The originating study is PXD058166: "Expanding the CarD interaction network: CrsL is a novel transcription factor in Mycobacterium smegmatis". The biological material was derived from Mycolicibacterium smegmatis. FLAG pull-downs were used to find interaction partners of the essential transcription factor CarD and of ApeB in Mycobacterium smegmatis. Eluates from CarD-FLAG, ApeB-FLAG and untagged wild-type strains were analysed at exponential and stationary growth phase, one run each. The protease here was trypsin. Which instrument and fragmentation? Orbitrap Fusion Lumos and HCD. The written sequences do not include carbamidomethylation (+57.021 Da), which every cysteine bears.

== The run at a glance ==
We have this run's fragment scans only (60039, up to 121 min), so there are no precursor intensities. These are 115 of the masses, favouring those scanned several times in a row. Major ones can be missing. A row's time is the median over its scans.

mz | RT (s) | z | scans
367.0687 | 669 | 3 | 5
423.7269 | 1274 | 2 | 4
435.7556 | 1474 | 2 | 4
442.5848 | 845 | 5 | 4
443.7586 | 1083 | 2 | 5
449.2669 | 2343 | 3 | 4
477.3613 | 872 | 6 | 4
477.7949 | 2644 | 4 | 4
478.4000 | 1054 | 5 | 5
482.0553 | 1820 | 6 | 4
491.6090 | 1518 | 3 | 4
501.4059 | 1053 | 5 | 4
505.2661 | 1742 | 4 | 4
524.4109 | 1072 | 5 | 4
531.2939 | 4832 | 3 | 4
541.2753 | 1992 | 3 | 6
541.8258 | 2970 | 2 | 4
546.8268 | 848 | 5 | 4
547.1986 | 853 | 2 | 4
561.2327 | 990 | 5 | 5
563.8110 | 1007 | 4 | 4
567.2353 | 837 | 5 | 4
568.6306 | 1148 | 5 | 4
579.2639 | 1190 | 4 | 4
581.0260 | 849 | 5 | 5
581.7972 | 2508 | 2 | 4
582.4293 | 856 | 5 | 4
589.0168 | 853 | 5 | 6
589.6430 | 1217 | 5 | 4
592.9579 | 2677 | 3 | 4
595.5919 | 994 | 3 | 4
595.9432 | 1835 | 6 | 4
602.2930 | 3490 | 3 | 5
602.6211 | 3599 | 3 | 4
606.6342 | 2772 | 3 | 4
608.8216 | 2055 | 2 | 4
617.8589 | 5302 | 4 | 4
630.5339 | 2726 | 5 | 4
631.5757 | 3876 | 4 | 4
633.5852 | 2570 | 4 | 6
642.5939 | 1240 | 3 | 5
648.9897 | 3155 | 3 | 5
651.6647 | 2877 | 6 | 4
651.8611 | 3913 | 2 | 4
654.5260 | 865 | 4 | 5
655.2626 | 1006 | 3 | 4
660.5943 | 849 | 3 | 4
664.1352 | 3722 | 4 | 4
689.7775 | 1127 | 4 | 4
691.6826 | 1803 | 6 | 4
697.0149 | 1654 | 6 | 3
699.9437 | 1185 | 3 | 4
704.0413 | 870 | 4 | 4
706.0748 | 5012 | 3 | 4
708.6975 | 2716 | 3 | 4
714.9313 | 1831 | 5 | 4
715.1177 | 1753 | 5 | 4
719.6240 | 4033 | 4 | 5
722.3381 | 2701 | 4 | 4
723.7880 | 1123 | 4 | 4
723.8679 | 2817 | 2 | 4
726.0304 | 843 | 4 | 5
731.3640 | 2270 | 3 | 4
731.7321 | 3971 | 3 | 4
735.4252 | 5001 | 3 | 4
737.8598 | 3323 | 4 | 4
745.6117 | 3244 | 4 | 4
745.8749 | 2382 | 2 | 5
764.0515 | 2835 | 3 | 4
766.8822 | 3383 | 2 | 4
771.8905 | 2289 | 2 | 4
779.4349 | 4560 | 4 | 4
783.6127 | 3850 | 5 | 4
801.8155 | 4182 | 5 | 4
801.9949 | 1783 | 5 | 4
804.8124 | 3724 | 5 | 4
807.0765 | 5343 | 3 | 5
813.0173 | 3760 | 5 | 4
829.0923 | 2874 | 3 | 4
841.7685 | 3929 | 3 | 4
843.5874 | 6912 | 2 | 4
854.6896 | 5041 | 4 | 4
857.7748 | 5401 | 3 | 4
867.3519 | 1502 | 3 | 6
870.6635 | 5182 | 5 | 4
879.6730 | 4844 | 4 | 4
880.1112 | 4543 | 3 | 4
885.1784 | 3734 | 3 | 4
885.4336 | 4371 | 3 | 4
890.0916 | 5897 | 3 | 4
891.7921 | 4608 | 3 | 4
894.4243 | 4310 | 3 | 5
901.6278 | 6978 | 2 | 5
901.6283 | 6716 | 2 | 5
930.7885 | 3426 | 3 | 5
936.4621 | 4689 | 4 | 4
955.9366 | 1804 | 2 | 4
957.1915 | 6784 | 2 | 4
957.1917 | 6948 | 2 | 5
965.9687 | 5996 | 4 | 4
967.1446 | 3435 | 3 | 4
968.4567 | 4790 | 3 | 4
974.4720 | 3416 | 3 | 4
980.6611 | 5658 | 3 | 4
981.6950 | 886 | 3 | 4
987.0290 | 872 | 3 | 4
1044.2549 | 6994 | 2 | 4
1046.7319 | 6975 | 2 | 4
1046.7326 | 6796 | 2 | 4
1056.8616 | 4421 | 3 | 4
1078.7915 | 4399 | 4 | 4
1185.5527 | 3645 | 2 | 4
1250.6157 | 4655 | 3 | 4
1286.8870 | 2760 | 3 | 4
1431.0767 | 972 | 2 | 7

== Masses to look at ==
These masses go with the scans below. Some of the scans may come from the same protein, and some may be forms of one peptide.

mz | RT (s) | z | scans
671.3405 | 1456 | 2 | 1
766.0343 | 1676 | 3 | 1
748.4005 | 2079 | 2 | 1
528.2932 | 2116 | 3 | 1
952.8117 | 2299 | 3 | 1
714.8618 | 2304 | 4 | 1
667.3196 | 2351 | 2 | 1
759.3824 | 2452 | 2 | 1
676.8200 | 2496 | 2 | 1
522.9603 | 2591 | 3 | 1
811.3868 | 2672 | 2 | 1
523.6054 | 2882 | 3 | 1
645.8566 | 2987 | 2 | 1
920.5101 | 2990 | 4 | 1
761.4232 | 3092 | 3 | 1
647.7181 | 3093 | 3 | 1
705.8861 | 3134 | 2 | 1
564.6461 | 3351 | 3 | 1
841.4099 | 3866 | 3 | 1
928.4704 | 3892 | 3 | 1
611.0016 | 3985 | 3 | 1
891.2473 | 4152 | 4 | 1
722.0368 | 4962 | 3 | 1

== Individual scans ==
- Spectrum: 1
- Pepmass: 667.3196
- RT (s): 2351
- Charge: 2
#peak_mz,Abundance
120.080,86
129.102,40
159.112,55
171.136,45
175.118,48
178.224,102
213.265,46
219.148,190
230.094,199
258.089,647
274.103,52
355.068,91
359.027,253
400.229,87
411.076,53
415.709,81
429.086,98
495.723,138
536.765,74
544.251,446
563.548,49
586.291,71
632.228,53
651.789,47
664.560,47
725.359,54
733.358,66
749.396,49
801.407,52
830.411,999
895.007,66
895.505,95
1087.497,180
Ion assignments:
175.118,y1 +R
400.229,y4 +PGA
586.291,y6 +GE
733.358,y7 +F
830.411,y8 +P
415.709,y8++
495.723,y9++ +C
1087.497,y10 +P
544.251,y10++
219.148,a2
230.094,int. PC-CO
258.089,int. PC
120.080,immonium F
Candidates:
1) FVPCPFGEPGAR	99%
Source protein: Non-ribosomal peptide synthetase (mps1, Q3L892)

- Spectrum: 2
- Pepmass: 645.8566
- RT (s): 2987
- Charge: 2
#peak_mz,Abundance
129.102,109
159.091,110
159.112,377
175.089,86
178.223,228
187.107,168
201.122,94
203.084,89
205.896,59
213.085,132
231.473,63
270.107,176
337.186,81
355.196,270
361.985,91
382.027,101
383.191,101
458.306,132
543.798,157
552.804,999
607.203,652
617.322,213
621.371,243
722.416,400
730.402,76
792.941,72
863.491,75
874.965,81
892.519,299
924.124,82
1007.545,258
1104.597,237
Ion assignments:
458.306,y4
621.371,y5 +Y
722.416,y6 +T
892.519,y8 +GL
1007.545,y9 +D
1104.597,y10 +P
552.804,y10++
187.107,b2 +SV
543.798,y10-H2O++
159.112,a2
213.085,int. PD
270.107,int. PDG
383.191,int. PDGL
Candidates:
1) SVPDGLTYGLLR	99%
Source protein: Non-ribosomal peptide synthetase (mps1, Q3L892)

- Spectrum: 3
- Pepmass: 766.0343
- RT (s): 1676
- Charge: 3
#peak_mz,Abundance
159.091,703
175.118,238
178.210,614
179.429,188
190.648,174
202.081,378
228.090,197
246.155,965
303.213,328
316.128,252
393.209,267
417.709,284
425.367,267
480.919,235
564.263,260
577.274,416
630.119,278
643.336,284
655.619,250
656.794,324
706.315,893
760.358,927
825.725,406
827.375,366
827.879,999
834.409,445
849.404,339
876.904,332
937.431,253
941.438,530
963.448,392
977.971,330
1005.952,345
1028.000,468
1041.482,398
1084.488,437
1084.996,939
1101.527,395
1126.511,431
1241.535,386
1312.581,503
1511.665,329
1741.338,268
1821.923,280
Ion assignments:
175.118,y1 +R
246.155,y2 +A
577.274,y5 +MAE
706.315,y6 +E
834.409,y7 +K
417.709,y7++
963.448,y8 +E
1126.511,y9 +Y
1241.535,y10 +D
1312.581,y11 +A
656.794,y11++
1511.665,y13 +AQ
827.375,y15++ +AA
876.904,y16++ +V
1084.488,y20++
643.336,b6
393.209,b8++ +AA
760.358,precursor-NH3+++
1084.996,y20++ iso1
Candidates:
1) KSAEQVAAAQADYEKEMAEAR	99%
Source protein: ATP synthase subunit b (atpF, A0R204)

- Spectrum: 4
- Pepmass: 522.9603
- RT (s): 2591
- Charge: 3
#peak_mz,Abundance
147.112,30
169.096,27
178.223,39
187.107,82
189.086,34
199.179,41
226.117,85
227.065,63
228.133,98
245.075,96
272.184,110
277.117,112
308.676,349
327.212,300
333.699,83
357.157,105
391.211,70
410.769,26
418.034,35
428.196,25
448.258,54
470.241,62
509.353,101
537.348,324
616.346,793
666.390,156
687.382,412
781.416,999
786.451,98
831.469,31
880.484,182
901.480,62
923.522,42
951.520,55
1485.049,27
Ion assignments:
147.112,y1 +K
448.258,y4 +GML
616.346,y6 +PA
308.676,y6++
687.382,y7 +A
786.451,y8 +V
901.480,y9 +D
327.212,b3 +RGL
537.348,b5 +PI
666.390,b6 +E
333.699,b6++
781.416,b7 +D
391.211,b7++
880.484,b8 +V
951.520,b9 +A
509.353,a5
923.522,a9
169.096,int. AP
226.117,int. PAG
227.065,int. ED-H2O
245.075,int. ED
357.157,int. PAGM
470.241,int. PAGML
Candidates:
1) RGLPIEDVAPAGMLK	99%
Source protein: Small ribosomal subunit protein uS5 (rpsE, A0QSG6)

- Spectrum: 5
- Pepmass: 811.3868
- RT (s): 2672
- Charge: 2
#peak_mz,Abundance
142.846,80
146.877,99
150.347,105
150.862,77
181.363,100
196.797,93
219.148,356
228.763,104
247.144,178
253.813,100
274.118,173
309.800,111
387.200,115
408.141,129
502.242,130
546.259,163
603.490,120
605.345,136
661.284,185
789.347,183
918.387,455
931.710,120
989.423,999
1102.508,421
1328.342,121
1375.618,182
Ion assignments:
546.259,y5
661.284,y6 +D
789.347,y7 +Q
918.387,y8 +E
989.423,y9 +A
1102.508,y10 +L
1375.618,y12 +SW
247.144,b2 +FV
502.242,b4-H2O
219.148,a2
274.118,int. SW
387.200,int. SWL
Candidates:
1) FVSWLAEQDNDAAR	99%
Source protein: Non-ribosomal peptide synthetase (mps1, Q3L892)

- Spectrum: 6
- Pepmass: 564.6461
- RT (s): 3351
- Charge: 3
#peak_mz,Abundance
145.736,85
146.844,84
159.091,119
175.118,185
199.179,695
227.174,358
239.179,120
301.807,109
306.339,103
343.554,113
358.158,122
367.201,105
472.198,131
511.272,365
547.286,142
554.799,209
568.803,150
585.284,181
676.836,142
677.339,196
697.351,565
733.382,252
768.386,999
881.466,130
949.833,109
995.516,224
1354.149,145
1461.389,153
Ion assignments:
175.118,y1 +R
511.272,y4 +AQH
697.351,y5 +W
768.386,y6 +A
881.466,y7 +I
995.516,y8 +N
554.799,y9++ +L
676.836,y11++ +ED
733.382,y12++ +L
227.174,b2 +IL
199.179,a2
358.158,int. LED
159.091,immonium W
677.339,y11++ iso1
Candidates:
1) ILLEDLNIAWAQHR	99%
Source protein: Non-ribosomal peptide synthetase (mps1, Q3L892)

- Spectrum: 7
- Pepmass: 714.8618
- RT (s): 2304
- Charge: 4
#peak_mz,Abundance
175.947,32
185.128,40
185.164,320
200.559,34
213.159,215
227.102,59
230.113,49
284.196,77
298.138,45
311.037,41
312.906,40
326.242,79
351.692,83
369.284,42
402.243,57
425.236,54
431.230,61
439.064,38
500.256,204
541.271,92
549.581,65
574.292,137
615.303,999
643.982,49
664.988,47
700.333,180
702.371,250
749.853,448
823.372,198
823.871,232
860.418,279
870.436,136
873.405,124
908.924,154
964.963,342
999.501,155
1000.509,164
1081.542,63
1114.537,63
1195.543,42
Ion assignments:
402.243,y3 +QVR
574.292,y5 +GD
860.418,y8 +SAQ
700.333,b7
870.436,b9 +VA
1081.542,b11-H2O
541.271,b11-H2O++
Candidates:
1) RAQASGEVAQTLTQADQQLSAQGDQVR	60%
Source protein: ATP synthase subunit b (atpF, A0R204), if the peptide is right

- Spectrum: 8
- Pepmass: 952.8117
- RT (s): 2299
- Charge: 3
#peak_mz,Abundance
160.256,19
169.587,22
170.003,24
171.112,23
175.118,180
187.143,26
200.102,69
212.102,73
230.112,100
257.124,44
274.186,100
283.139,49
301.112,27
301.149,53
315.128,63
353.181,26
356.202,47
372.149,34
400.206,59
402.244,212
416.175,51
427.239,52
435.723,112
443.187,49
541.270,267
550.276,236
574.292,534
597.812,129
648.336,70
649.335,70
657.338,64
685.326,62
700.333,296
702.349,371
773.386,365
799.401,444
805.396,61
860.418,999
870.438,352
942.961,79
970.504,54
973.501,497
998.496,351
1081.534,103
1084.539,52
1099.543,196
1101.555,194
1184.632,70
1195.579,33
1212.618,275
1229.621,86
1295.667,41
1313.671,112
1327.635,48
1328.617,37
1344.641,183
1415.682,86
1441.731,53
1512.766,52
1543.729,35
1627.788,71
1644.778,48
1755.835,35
Ion assignments:
175.118,y1 +R
274.186,y2 +V
402.244,y3 +Q
574.292,y5 +GD
702.349,y6 +Q
773.386,y7 +A
860.418,y8 +S
973.501,y9 +L
1101.555,y10 +Q
1229.621,y11 +Q
1344.641,y12 +D
1415.682,y13 +A
1543.729,y14 +Q
1644.778,y15 +T
356.202,b3 +RAQ
427.239,b4 +A
700.333,b7 +SGE
799.401,b8 +V
400.206,b8++
870.438,b9 +A
435.723,b9++
998.496,b10 +Q
1099.543,b11 +T
550.276,b11++
1212.618,b12 +L
1313.671,b13 +T
657.338,b13++
1441.731,b14 +Q
1512.766,b15 +A
1627.788,b16 +D
685.326,y6-NH3
1084.539,y10-NH3
1081.534,b11-H2O
541.270,b11-H2O++
597.812,b12-H2O++
1295.667,b13-H2O
648.336,b13-H2O++
805.396,b16-H2O++
970.504,a10
1184.632,a12
171.112,int. VA
200.102,int. AQ
212.102,int. QT-H2O
230.112,int. QT
257.124,int. QQ
283.139,int. AQT-H2O
301.112,int. QGD
301.149,int. AQT
315.128,int. QAD
372.149,int. DQQ
416.175,int. TQAD
443.187,int. QADQ
Candidates:
1) RAQASGEVAQTLTQADQQLSAQGDQVR	99%
Source protein: ATP synthase subunit b (atpF, A0R204)

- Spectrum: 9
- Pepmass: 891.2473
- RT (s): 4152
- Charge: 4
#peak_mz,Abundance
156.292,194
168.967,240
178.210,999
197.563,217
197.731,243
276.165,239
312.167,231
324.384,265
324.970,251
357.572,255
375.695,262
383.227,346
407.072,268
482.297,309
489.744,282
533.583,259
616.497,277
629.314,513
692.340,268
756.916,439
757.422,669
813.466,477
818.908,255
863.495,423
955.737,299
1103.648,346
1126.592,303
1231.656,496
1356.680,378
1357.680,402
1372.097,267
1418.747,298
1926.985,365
Ion assignments:
276.165,y2 +TR
1231.656,y11
756.916,y14++ +PAL
813.466,y15++ +L
1103.648,y21++
1126.592,b10
629.314,b11++ +M
1356.680,b12 +V
383.227,int. PTAI
482.297,int. PTAIV
757.422,y14++ iso1
1357.680,b12 iso1
Candidates:
1) AELADRLPPYMVPTAIVVLPALPLTSSNKLDTR	60%
Source protein: Non-ribosomal peptide synthetase (mps1, Q3L892), if the peptide is right

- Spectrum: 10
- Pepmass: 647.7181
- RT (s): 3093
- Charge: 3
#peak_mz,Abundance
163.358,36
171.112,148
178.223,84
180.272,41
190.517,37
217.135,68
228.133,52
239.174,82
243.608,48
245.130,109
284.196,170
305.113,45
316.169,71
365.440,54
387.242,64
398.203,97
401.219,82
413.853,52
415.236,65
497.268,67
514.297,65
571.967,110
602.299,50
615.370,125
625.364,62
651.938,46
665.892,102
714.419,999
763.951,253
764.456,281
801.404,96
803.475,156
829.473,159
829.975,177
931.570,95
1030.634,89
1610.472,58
Ion assignments:
803.475,y7
931.570,y8 +K
1030.634,y9 +V
615.370,y12++ +AGA
665.892,y13++ +T
714.419,y14++ +P
763.951,y15++ +V
829.473,y16++ +M
171.112,b2 +VA
284.196,b3 +I
415.236,b4 +M
387.242,a4
217.135,int. IM-CO
228.133,int. GAV
245.130,int. IM
316.169,int. AIM
398.203,int. PTAGA
497.268,int. PTAGAV
764.456,y15++ iso1
829.975,y16++ iso1
Candidates:
1) VAIMVPTAGAVKPVTFLAR	99%
Source protein: Methyltransferase type 11 (MSMEI_0095, I7FVJ1)

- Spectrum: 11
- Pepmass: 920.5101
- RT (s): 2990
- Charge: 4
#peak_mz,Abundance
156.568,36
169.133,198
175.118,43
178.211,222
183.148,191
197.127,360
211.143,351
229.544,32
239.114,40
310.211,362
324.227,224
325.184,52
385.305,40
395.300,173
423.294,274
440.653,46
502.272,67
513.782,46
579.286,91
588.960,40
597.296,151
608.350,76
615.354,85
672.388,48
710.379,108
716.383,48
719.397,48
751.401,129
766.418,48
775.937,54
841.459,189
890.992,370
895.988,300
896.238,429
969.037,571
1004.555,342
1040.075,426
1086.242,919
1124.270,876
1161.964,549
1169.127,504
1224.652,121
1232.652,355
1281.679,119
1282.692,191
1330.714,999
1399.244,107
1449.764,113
Ion assignments:
175.118,y1 +R
502.272,y6
615.354,y7 +I
513.782,y12++
1281.679,y15 +PAS
719.397,y16++ +R
775.937,y17++ +L
841.459,y18++ +M
890.992,y19++ +V
969.037,y21++ +GV
1004.555,y22++ +A
1040.075,y23++ +A
1232.652,y27++
1330.714,y29++ +PV
1399.244,y30++ +H
1449.764,y31++ +T
1086.242,y35+++
197.127,b2 +VP
310.211,b3 +L
423.294,b4 +I
608.350,b12++
672.388,b13++ +Q
169.133,a2
395.300,a4
183.148,int. PL-CO
211.143,int. PL
239.114,int. TH
324.227,int. PLI
325.184,int. PVQ
Candidates:
1) VPLIGSTITHPVQGEAAAGVVMLRPASPGTGVIAGGAAR	99%
Source protein: Small ribosomal subunit protein uS5 (rpsE, A0QSG6)

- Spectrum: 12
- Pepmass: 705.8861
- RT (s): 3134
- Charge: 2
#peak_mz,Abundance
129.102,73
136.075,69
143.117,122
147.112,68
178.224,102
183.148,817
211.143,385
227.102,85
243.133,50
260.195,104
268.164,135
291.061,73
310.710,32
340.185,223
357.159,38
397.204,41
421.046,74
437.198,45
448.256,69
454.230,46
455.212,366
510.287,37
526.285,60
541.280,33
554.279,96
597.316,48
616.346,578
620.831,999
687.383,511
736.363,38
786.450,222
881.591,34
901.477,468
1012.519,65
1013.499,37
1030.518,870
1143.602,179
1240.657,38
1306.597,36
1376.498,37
Relative to scan 4, the neutral mass is about 156.10 Da lighter. Shared peaks include that scan's y1, y4, y6, y7, y8 and y9. Moved by the same mass: that scan's b6 to 510.287 (b5 here).
Ion assignments:
147.112,y1 +K
260.195,y2 +L
448.256,y4 +GM
616.346,y6 +PA
687.383,y7 +A
786.450,y8 +V
901.477,y9 +D
1030.518,y10 +E
1143.602,y11 +I
1240.657,y12 +P
620.831,y12++
268.164,b3 +GLP
510.287,b5 +IE
129.102,y1-H2O
1013.499,y10-NH3
143.117,a2
183.148,int. LP-CO
211.143,int. LP
243.133,int. IE
340.185,int. PIE
357.159,int. PAGM
455.212,int. PIED
554.279,int. PIEDV
Candidates:
1) GLPIEDVAPAGMLK	99%
Source protein: Small ribosomal subunit protein uS5 (rpsE, A0QSG6)

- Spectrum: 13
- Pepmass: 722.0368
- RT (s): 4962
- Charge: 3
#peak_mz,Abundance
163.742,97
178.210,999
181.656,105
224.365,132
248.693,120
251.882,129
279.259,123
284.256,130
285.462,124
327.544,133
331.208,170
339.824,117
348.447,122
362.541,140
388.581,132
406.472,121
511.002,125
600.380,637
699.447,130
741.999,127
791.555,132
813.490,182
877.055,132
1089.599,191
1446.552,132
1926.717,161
Ion assignments:
331.208,y3 +GVR
600.380,y6 +GLV
699.447,y7 +V
813.490,y8 +N
1089.599,y10 +FE
Candidates:
1) IFGDDELGDIFENVGLVGVR	90%
Source protein: Methyltransferase type 11 (MSMEI_0095, I7FVJ1)

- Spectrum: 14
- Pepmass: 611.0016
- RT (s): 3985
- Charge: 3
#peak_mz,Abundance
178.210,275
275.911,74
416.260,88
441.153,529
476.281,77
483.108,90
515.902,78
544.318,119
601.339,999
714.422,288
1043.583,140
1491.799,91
Ion assignments:
416.260,y3 +LQR
544.318,y4 +Q
601.339,y5 +G
714.422,y6 +L
1043.583,y9 +TDL
Candidates:
1) ATSGVATTVTDLLGQLQR	90%
Source protein: Non-ribosomal peptide synthetase (mps1, Q3L892)

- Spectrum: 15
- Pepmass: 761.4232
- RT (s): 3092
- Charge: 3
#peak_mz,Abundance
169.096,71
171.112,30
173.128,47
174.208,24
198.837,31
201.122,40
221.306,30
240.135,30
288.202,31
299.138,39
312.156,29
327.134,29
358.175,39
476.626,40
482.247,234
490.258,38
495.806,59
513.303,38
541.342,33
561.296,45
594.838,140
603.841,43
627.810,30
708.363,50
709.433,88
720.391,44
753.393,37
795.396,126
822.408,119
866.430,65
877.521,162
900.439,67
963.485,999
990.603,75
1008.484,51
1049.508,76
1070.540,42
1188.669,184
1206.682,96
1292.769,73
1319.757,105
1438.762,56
Ion assignments:
490.258,y4
561.296,y5 +A
708.363,y6 +F
795.396,y7 +S
866.430,y8 +A
963.485,y9 +P
482.247,y9++
171.112,b2 +AV
541.342,b5 +LTR
709.433,b7 +PA
877.521,b9 +PA
990.603,b10 +L
495.806,b10++
1206.682,b12 +ES
603.841,b12++
1319.757,b13 +I
1188.669,b12-H2O
594.838,b12-H2O++
169.096,int. PA
173.128,int. SI-CO
201.122,int. SI
240.135,int. APA
Candidates:
1) AVLTRPAPALESIPASFAESVR	99%
Source protein: Non-ribosomal peptide synthetase (mps1, Q3L892)

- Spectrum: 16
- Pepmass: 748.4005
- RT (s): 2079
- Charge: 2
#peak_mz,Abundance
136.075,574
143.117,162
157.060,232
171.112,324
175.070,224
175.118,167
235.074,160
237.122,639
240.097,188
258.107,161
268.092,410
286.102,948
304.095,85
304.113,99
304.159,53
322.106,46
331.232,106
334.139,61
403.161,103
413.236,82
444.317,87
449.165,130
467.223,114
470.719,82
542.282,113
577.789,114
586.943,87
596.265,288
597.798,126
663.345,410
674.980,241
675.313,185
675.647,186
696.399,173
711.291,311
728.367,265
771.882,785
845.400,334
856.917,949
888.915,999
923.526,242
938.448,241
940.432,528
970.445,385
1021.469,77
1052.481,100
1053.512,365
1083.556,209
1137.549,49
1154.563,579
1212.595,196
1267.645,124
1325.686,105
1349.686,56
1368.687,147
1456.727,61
Ion assignments:
331.232,y3 +LAK
444.317,y4 +I
696.399,y6 +HD
923.526,y9 +AGV
1083.556,y10 +C
542.282,y10++
1212.595,y11 +E
1325.686,y12 +L
663.345,y12++
171.112,b2 +AV
413.236,b4 +LE
1052.481,b10
1349.686,b13 +ILA
597.798,y11-H2O++
143.117,a2
Candidates:
1) AVLECAGVHDILAK	99%
Source protein: Small ribosomal subunit protein uS5 (rpsE, A0QSG6)

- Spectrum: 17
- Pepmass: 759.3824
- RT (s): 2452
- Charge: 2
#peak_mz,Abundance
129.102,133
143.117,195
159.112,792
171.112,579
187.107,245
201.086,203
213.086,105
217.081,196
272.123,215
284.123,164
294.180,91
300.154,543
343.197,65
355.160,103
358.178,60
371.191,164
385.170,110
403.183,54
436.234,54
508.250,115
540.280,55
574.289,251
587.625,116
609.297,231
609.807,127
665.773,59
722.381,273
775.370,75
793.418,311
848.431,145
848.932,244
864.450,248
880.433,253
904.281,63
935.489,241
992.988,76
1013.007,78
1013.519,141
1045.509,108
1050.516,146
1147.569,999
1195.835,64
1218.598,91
Ion assignments:
508.250,y4
609.297,y5 +T
722.381,y6 +L
793.418,y7 +A
864.450,y8 +A
935.489,y9 +A
1050.516,y10 +D
1147.569,y11 +P
574.289,y11++
1218.598,y12 +A
609.807,y12++
171.112,b2 +VA
300.154,b3 +E
371.191,b4 +A
143.117,a2
343.197,a4
201.086,int. AE
213.086,int. PD
272.123,int. AEA
284.123,int. APD
355.160,int. APDA
Candidates:
1) VAEAPDAAALTFEGR	99%
Source protein: Non-ribosomal peptide synthetase (mps1, Q3L892)

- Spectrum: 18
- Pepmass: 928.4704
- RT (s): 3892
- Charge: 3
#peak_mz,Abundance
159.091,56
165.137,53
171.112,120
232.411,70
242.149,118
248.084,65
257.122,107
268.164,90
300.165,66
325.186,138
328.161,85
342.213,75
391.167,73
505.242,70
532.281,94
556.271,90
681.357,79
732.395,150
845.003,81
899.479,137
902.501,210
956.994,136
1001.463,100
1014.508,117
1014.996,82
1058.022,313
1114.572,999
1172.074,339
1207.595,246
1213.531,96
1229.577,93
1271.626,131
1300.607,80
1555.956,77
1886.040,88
Ion assignments:
532.281,y6
732.395,y8 +SL
902.501,y10 +AV
1114.572,y12 +PD
899.479,y17++
956.994,y18++ +D
1014.508,y19++ +D
1058.022,y20++ +S
1172.074,y22++ +DL
1207.595,y23++ +A
1271.626,y25++ +GA
171.112,b2 +LG
242.149,b3 +A
556.271,b7
257.122,int. GAGA
159.091,immonium W
Candidates:
1) LGAGAADLSDDLWRLDPDAVSLTAAGGR	90%
Source protein: Non-ribosomal peptide synthetase (mps1, Q3L892)

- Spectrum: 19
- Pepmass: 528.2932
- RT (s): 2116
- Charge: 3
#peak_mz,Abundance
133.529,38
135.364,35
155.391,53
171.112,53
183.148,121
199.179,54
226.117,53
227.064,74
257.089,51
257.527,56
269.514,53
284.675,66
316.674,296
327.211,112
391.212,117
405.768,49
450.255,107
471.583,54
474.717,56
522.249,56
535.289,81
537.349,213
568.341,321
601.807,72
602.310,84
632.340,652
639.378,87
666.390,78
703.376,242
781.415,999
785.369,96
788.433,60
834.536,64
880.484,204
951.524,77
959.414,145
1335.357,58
Against scan 4, this peptide measures about 16.00 Da heavier. Shared peaks include that scan's b3, b5, b6, b7, b7++, b8 and b9. Shifted by that mass, divided by the ion's charge: that scan's y6 to 632.340, y6++ to 316.674, y7 to 703.376.
Ion assignments:
535.289,y5
632.340,y6 +P
316.674,y6++
703.376,y7 +A
327.211,b3 +RGL
537.349,b5 +PI
666.390,b6 +E
781.415,b7 +D
391.212,b7++
880.484,b8 +V
951.524,b9 +A
568.341,y6-CH4SO
284.675,y6-CH4SO++
639.378,y7-CH4SO
171.112,int. GL
226.117,int. PAG
Candidates:
1) RGLPIEDVAPAGM[+15.9949]LK	99%
Source protein: Small ribosomal subunit protein uS5 (rpsE, A0QSG6)

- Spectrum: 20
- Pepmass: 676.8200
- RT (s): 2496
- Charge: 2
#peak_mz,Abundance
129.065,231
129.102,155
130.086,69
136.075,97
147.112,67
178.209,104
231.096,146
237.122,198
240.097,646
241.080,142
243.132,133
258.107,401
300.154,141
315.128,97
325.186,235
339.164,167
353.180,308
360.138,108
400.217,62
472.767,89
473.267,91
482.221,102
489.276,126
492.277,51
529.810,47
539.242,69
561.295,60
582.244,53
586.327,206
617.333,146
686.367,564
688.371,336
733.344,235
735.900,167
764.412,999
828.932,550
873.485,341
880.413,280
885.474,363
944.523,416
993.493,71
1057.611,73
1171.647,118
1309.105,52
Ion assignments:
561.295,y5
733.344,y7 +GD
880.413,y8 +F
993.493,y9 +L
231.096,b2 +TE
360.138,b3 +E
Candidates:
1) TEELFGDADLSR	90%
Source protein: Non-ribosomal peptide synthetase (mps1, Q3L892)

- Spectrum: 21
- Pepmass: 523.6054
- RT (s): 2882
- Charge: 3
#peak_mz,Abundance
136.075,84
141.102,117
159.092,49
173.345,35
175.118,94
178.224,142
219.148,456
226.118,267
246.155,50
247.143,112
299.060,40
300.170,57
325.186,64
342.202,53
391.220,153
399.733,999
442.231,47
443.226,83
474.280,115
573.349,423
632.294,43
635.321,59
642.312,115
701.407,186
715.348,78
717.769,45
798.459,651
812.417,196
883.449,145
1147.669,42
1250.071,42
Ion assignments:
175.118,y1 +R
642.312,y5
812.417,y7 +GI
883.449,y8 +A
442.231,y8++
635.321,y12++
300.170,b2 +LW
159.092,immonium W
Candidates:
1) LWSDALAGICAHVR	90%
Source protein: Non-ribosomal peptide synthetase (mps1, Q3L892)
Probably co-isolated: FVPQVLWR, charge 2, m/z 522.80; its peaks: b2 247.143, y3 474.280, y4 573.349, y5 701.407, y6 798.459

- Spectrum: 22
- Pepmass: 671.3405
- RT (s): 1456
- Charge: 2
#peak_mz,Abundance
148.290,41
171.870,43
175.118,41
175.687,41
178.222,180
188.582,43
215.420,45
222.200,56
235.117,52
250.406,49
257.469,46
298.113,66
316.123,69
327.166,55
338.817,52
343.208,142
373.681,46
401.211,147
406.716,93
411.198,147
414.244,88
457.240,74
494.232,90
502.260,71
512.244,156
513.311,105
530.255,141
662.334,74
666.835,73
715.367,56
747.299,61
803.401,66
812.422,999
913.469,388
Ion assignments:
175.118,y1 +R
343.208,y3 +PA
414.244,y4 +A
513.311,y5 +V
715.367,y7 +SD
812.422,y8 +P
406.716,y8++
913.469,y9 +T
457.240,y9++
316.123,b5
530.255,b7 +LT
298.113,b5-H2O
411.198,b6-H2O
512.244,b7-H2O
502.260,a7
662.334,precursor-H2O++
Candidates:
1) SGGGGLTPSDVAPAR	99%
Source protein: Non-ribosomal peptide synthetase (mps1, Q3L892)

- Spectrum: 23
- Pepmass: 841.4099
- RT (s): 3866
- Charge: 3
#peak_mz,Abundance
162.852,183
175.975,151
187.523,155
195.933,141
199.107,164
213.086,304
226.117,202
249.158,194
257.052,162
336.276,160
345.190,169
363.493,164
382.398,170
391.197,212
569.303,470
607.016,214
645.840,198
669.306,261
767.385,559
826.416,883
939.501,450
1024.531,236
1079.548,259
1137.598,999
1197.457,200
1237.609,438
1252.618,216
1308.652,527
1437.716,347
Ion assignments:
826.416,y7
939.501,y8 +I
1137.598,y10 +PT
569.303,y10++
1252.618,y11 +D
391.197,b3 +YLN
249.158,a2
669.306,int. PDVELD
Candidates:
1) YLNPDVELDNPDPTIGFNYLGR	60%
Source protein: Non-ribosomal peptide synthetase (mps1, Q3L892), if the peptide is right

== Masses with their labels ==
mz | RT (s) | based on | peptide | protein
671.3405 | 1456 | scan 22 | SGGGGLTPSDVAPAR | mps1
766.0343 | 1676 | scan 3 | KSAEQVAAAQADYEKEMAEAR | atpF
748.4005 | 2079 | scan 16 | AVLECAGVHDILAK | rpsE
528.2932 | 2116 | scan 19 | RGLPIEDVAPAGM[+15.9949]LK | rpsE
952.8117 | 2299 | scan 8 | RAQASGEVAQTLTQADQQLSAQGDQVR | atpF
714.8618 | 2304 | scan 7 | RAQASGEVAQTLTQADQQLSAQGDQVR (uncertain) | atpF, if the peptide is right
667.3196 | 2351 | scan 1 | FVPCPFGEPGAR | mps1
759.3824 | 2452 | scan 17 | VAEAPDAAALTFEGR | mps1
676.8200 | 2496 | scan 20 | TEELFGDADLSR | mps1
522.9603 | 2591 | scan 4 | RGLPIEDVAPAGMLK | rpsE
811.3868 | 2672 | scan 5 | FVSWLAEQDNDAAR | mps1
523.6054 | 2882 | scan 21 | LWSDALAGICAHVR | mps1
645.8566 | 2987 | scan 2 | SVPDGLTYGLLR | mps1
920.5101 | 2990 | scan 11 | VPLIGSTITHPVQGEAAAGVVMLRPASPGTGVIAGGAAR | rpsE
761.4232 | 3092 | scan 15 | AVLTRPAPALESIPASFAESVR | mps1
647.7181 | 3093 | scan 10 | VAIMVPTAGAVKPVTFLAR | Methyltransferase type 11 (I7FVJ1)
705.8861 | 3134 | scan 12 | GLPIEDVAPAGMLK | rpsE
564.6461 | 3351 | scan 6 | ILLEDLNIAWAQHR | mps1
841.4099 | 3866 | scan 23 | YLNPDVELDNPDPTIGFNYLGR (uncertain) | mps1, if the peptide is right
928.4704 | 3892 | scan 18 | LGAGAADLSDDLWRLDPDAVSLTAAGGR | mps1
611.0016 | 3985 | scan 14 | ATSGVATTVTDLLGQLQR | mps1
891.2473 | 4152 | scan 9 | AELADRLPPYMVPTAIVVLPALPLTSSNKLDTR (uncertain) | mps1, if the peptide is right
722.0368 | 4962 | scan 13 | IFGDDELGDIFENVGLVGVR | Methyltransferase type 11 (I7FVJ1)

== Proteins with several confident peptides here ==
- Scans 1, 2, 5, 6, 14, 15, 17, 18, 20, 21 and 22: 11 peptides of Non-ribosomal peptide synthetase (mps1, Q3L892). These scans cover residues 469-483, 810-821, 1797-1814, 1946-1967, 2676-2689, 2809-2820, 2867-2878, 2901-2928, 2974-3002 and 3186-3199 of its 3431 residues. Scans 9 and 23 may belong here too.
- Scans 3 and 8: 2 peptides of ATP synthase subunit b (atpF, A0R204). These scans cover residues 73-93 and 115-141 of its 170 residues. Scan 7 may belong here too.
- Scans 4, 11, 12, 16 and 19: 4 peptides of Small ribosomal subunit protein uS5 (rpsE, A0QSG6). These scans cover residues 99-151 and 182-196 of its 214 residues.
- Scans 10 and 13: 2 peptides of Methyltransferase type 11 (MSMEI_0095, I7FVJ1). These scans cover residues 180-198 and 203-222 of its 237 residues.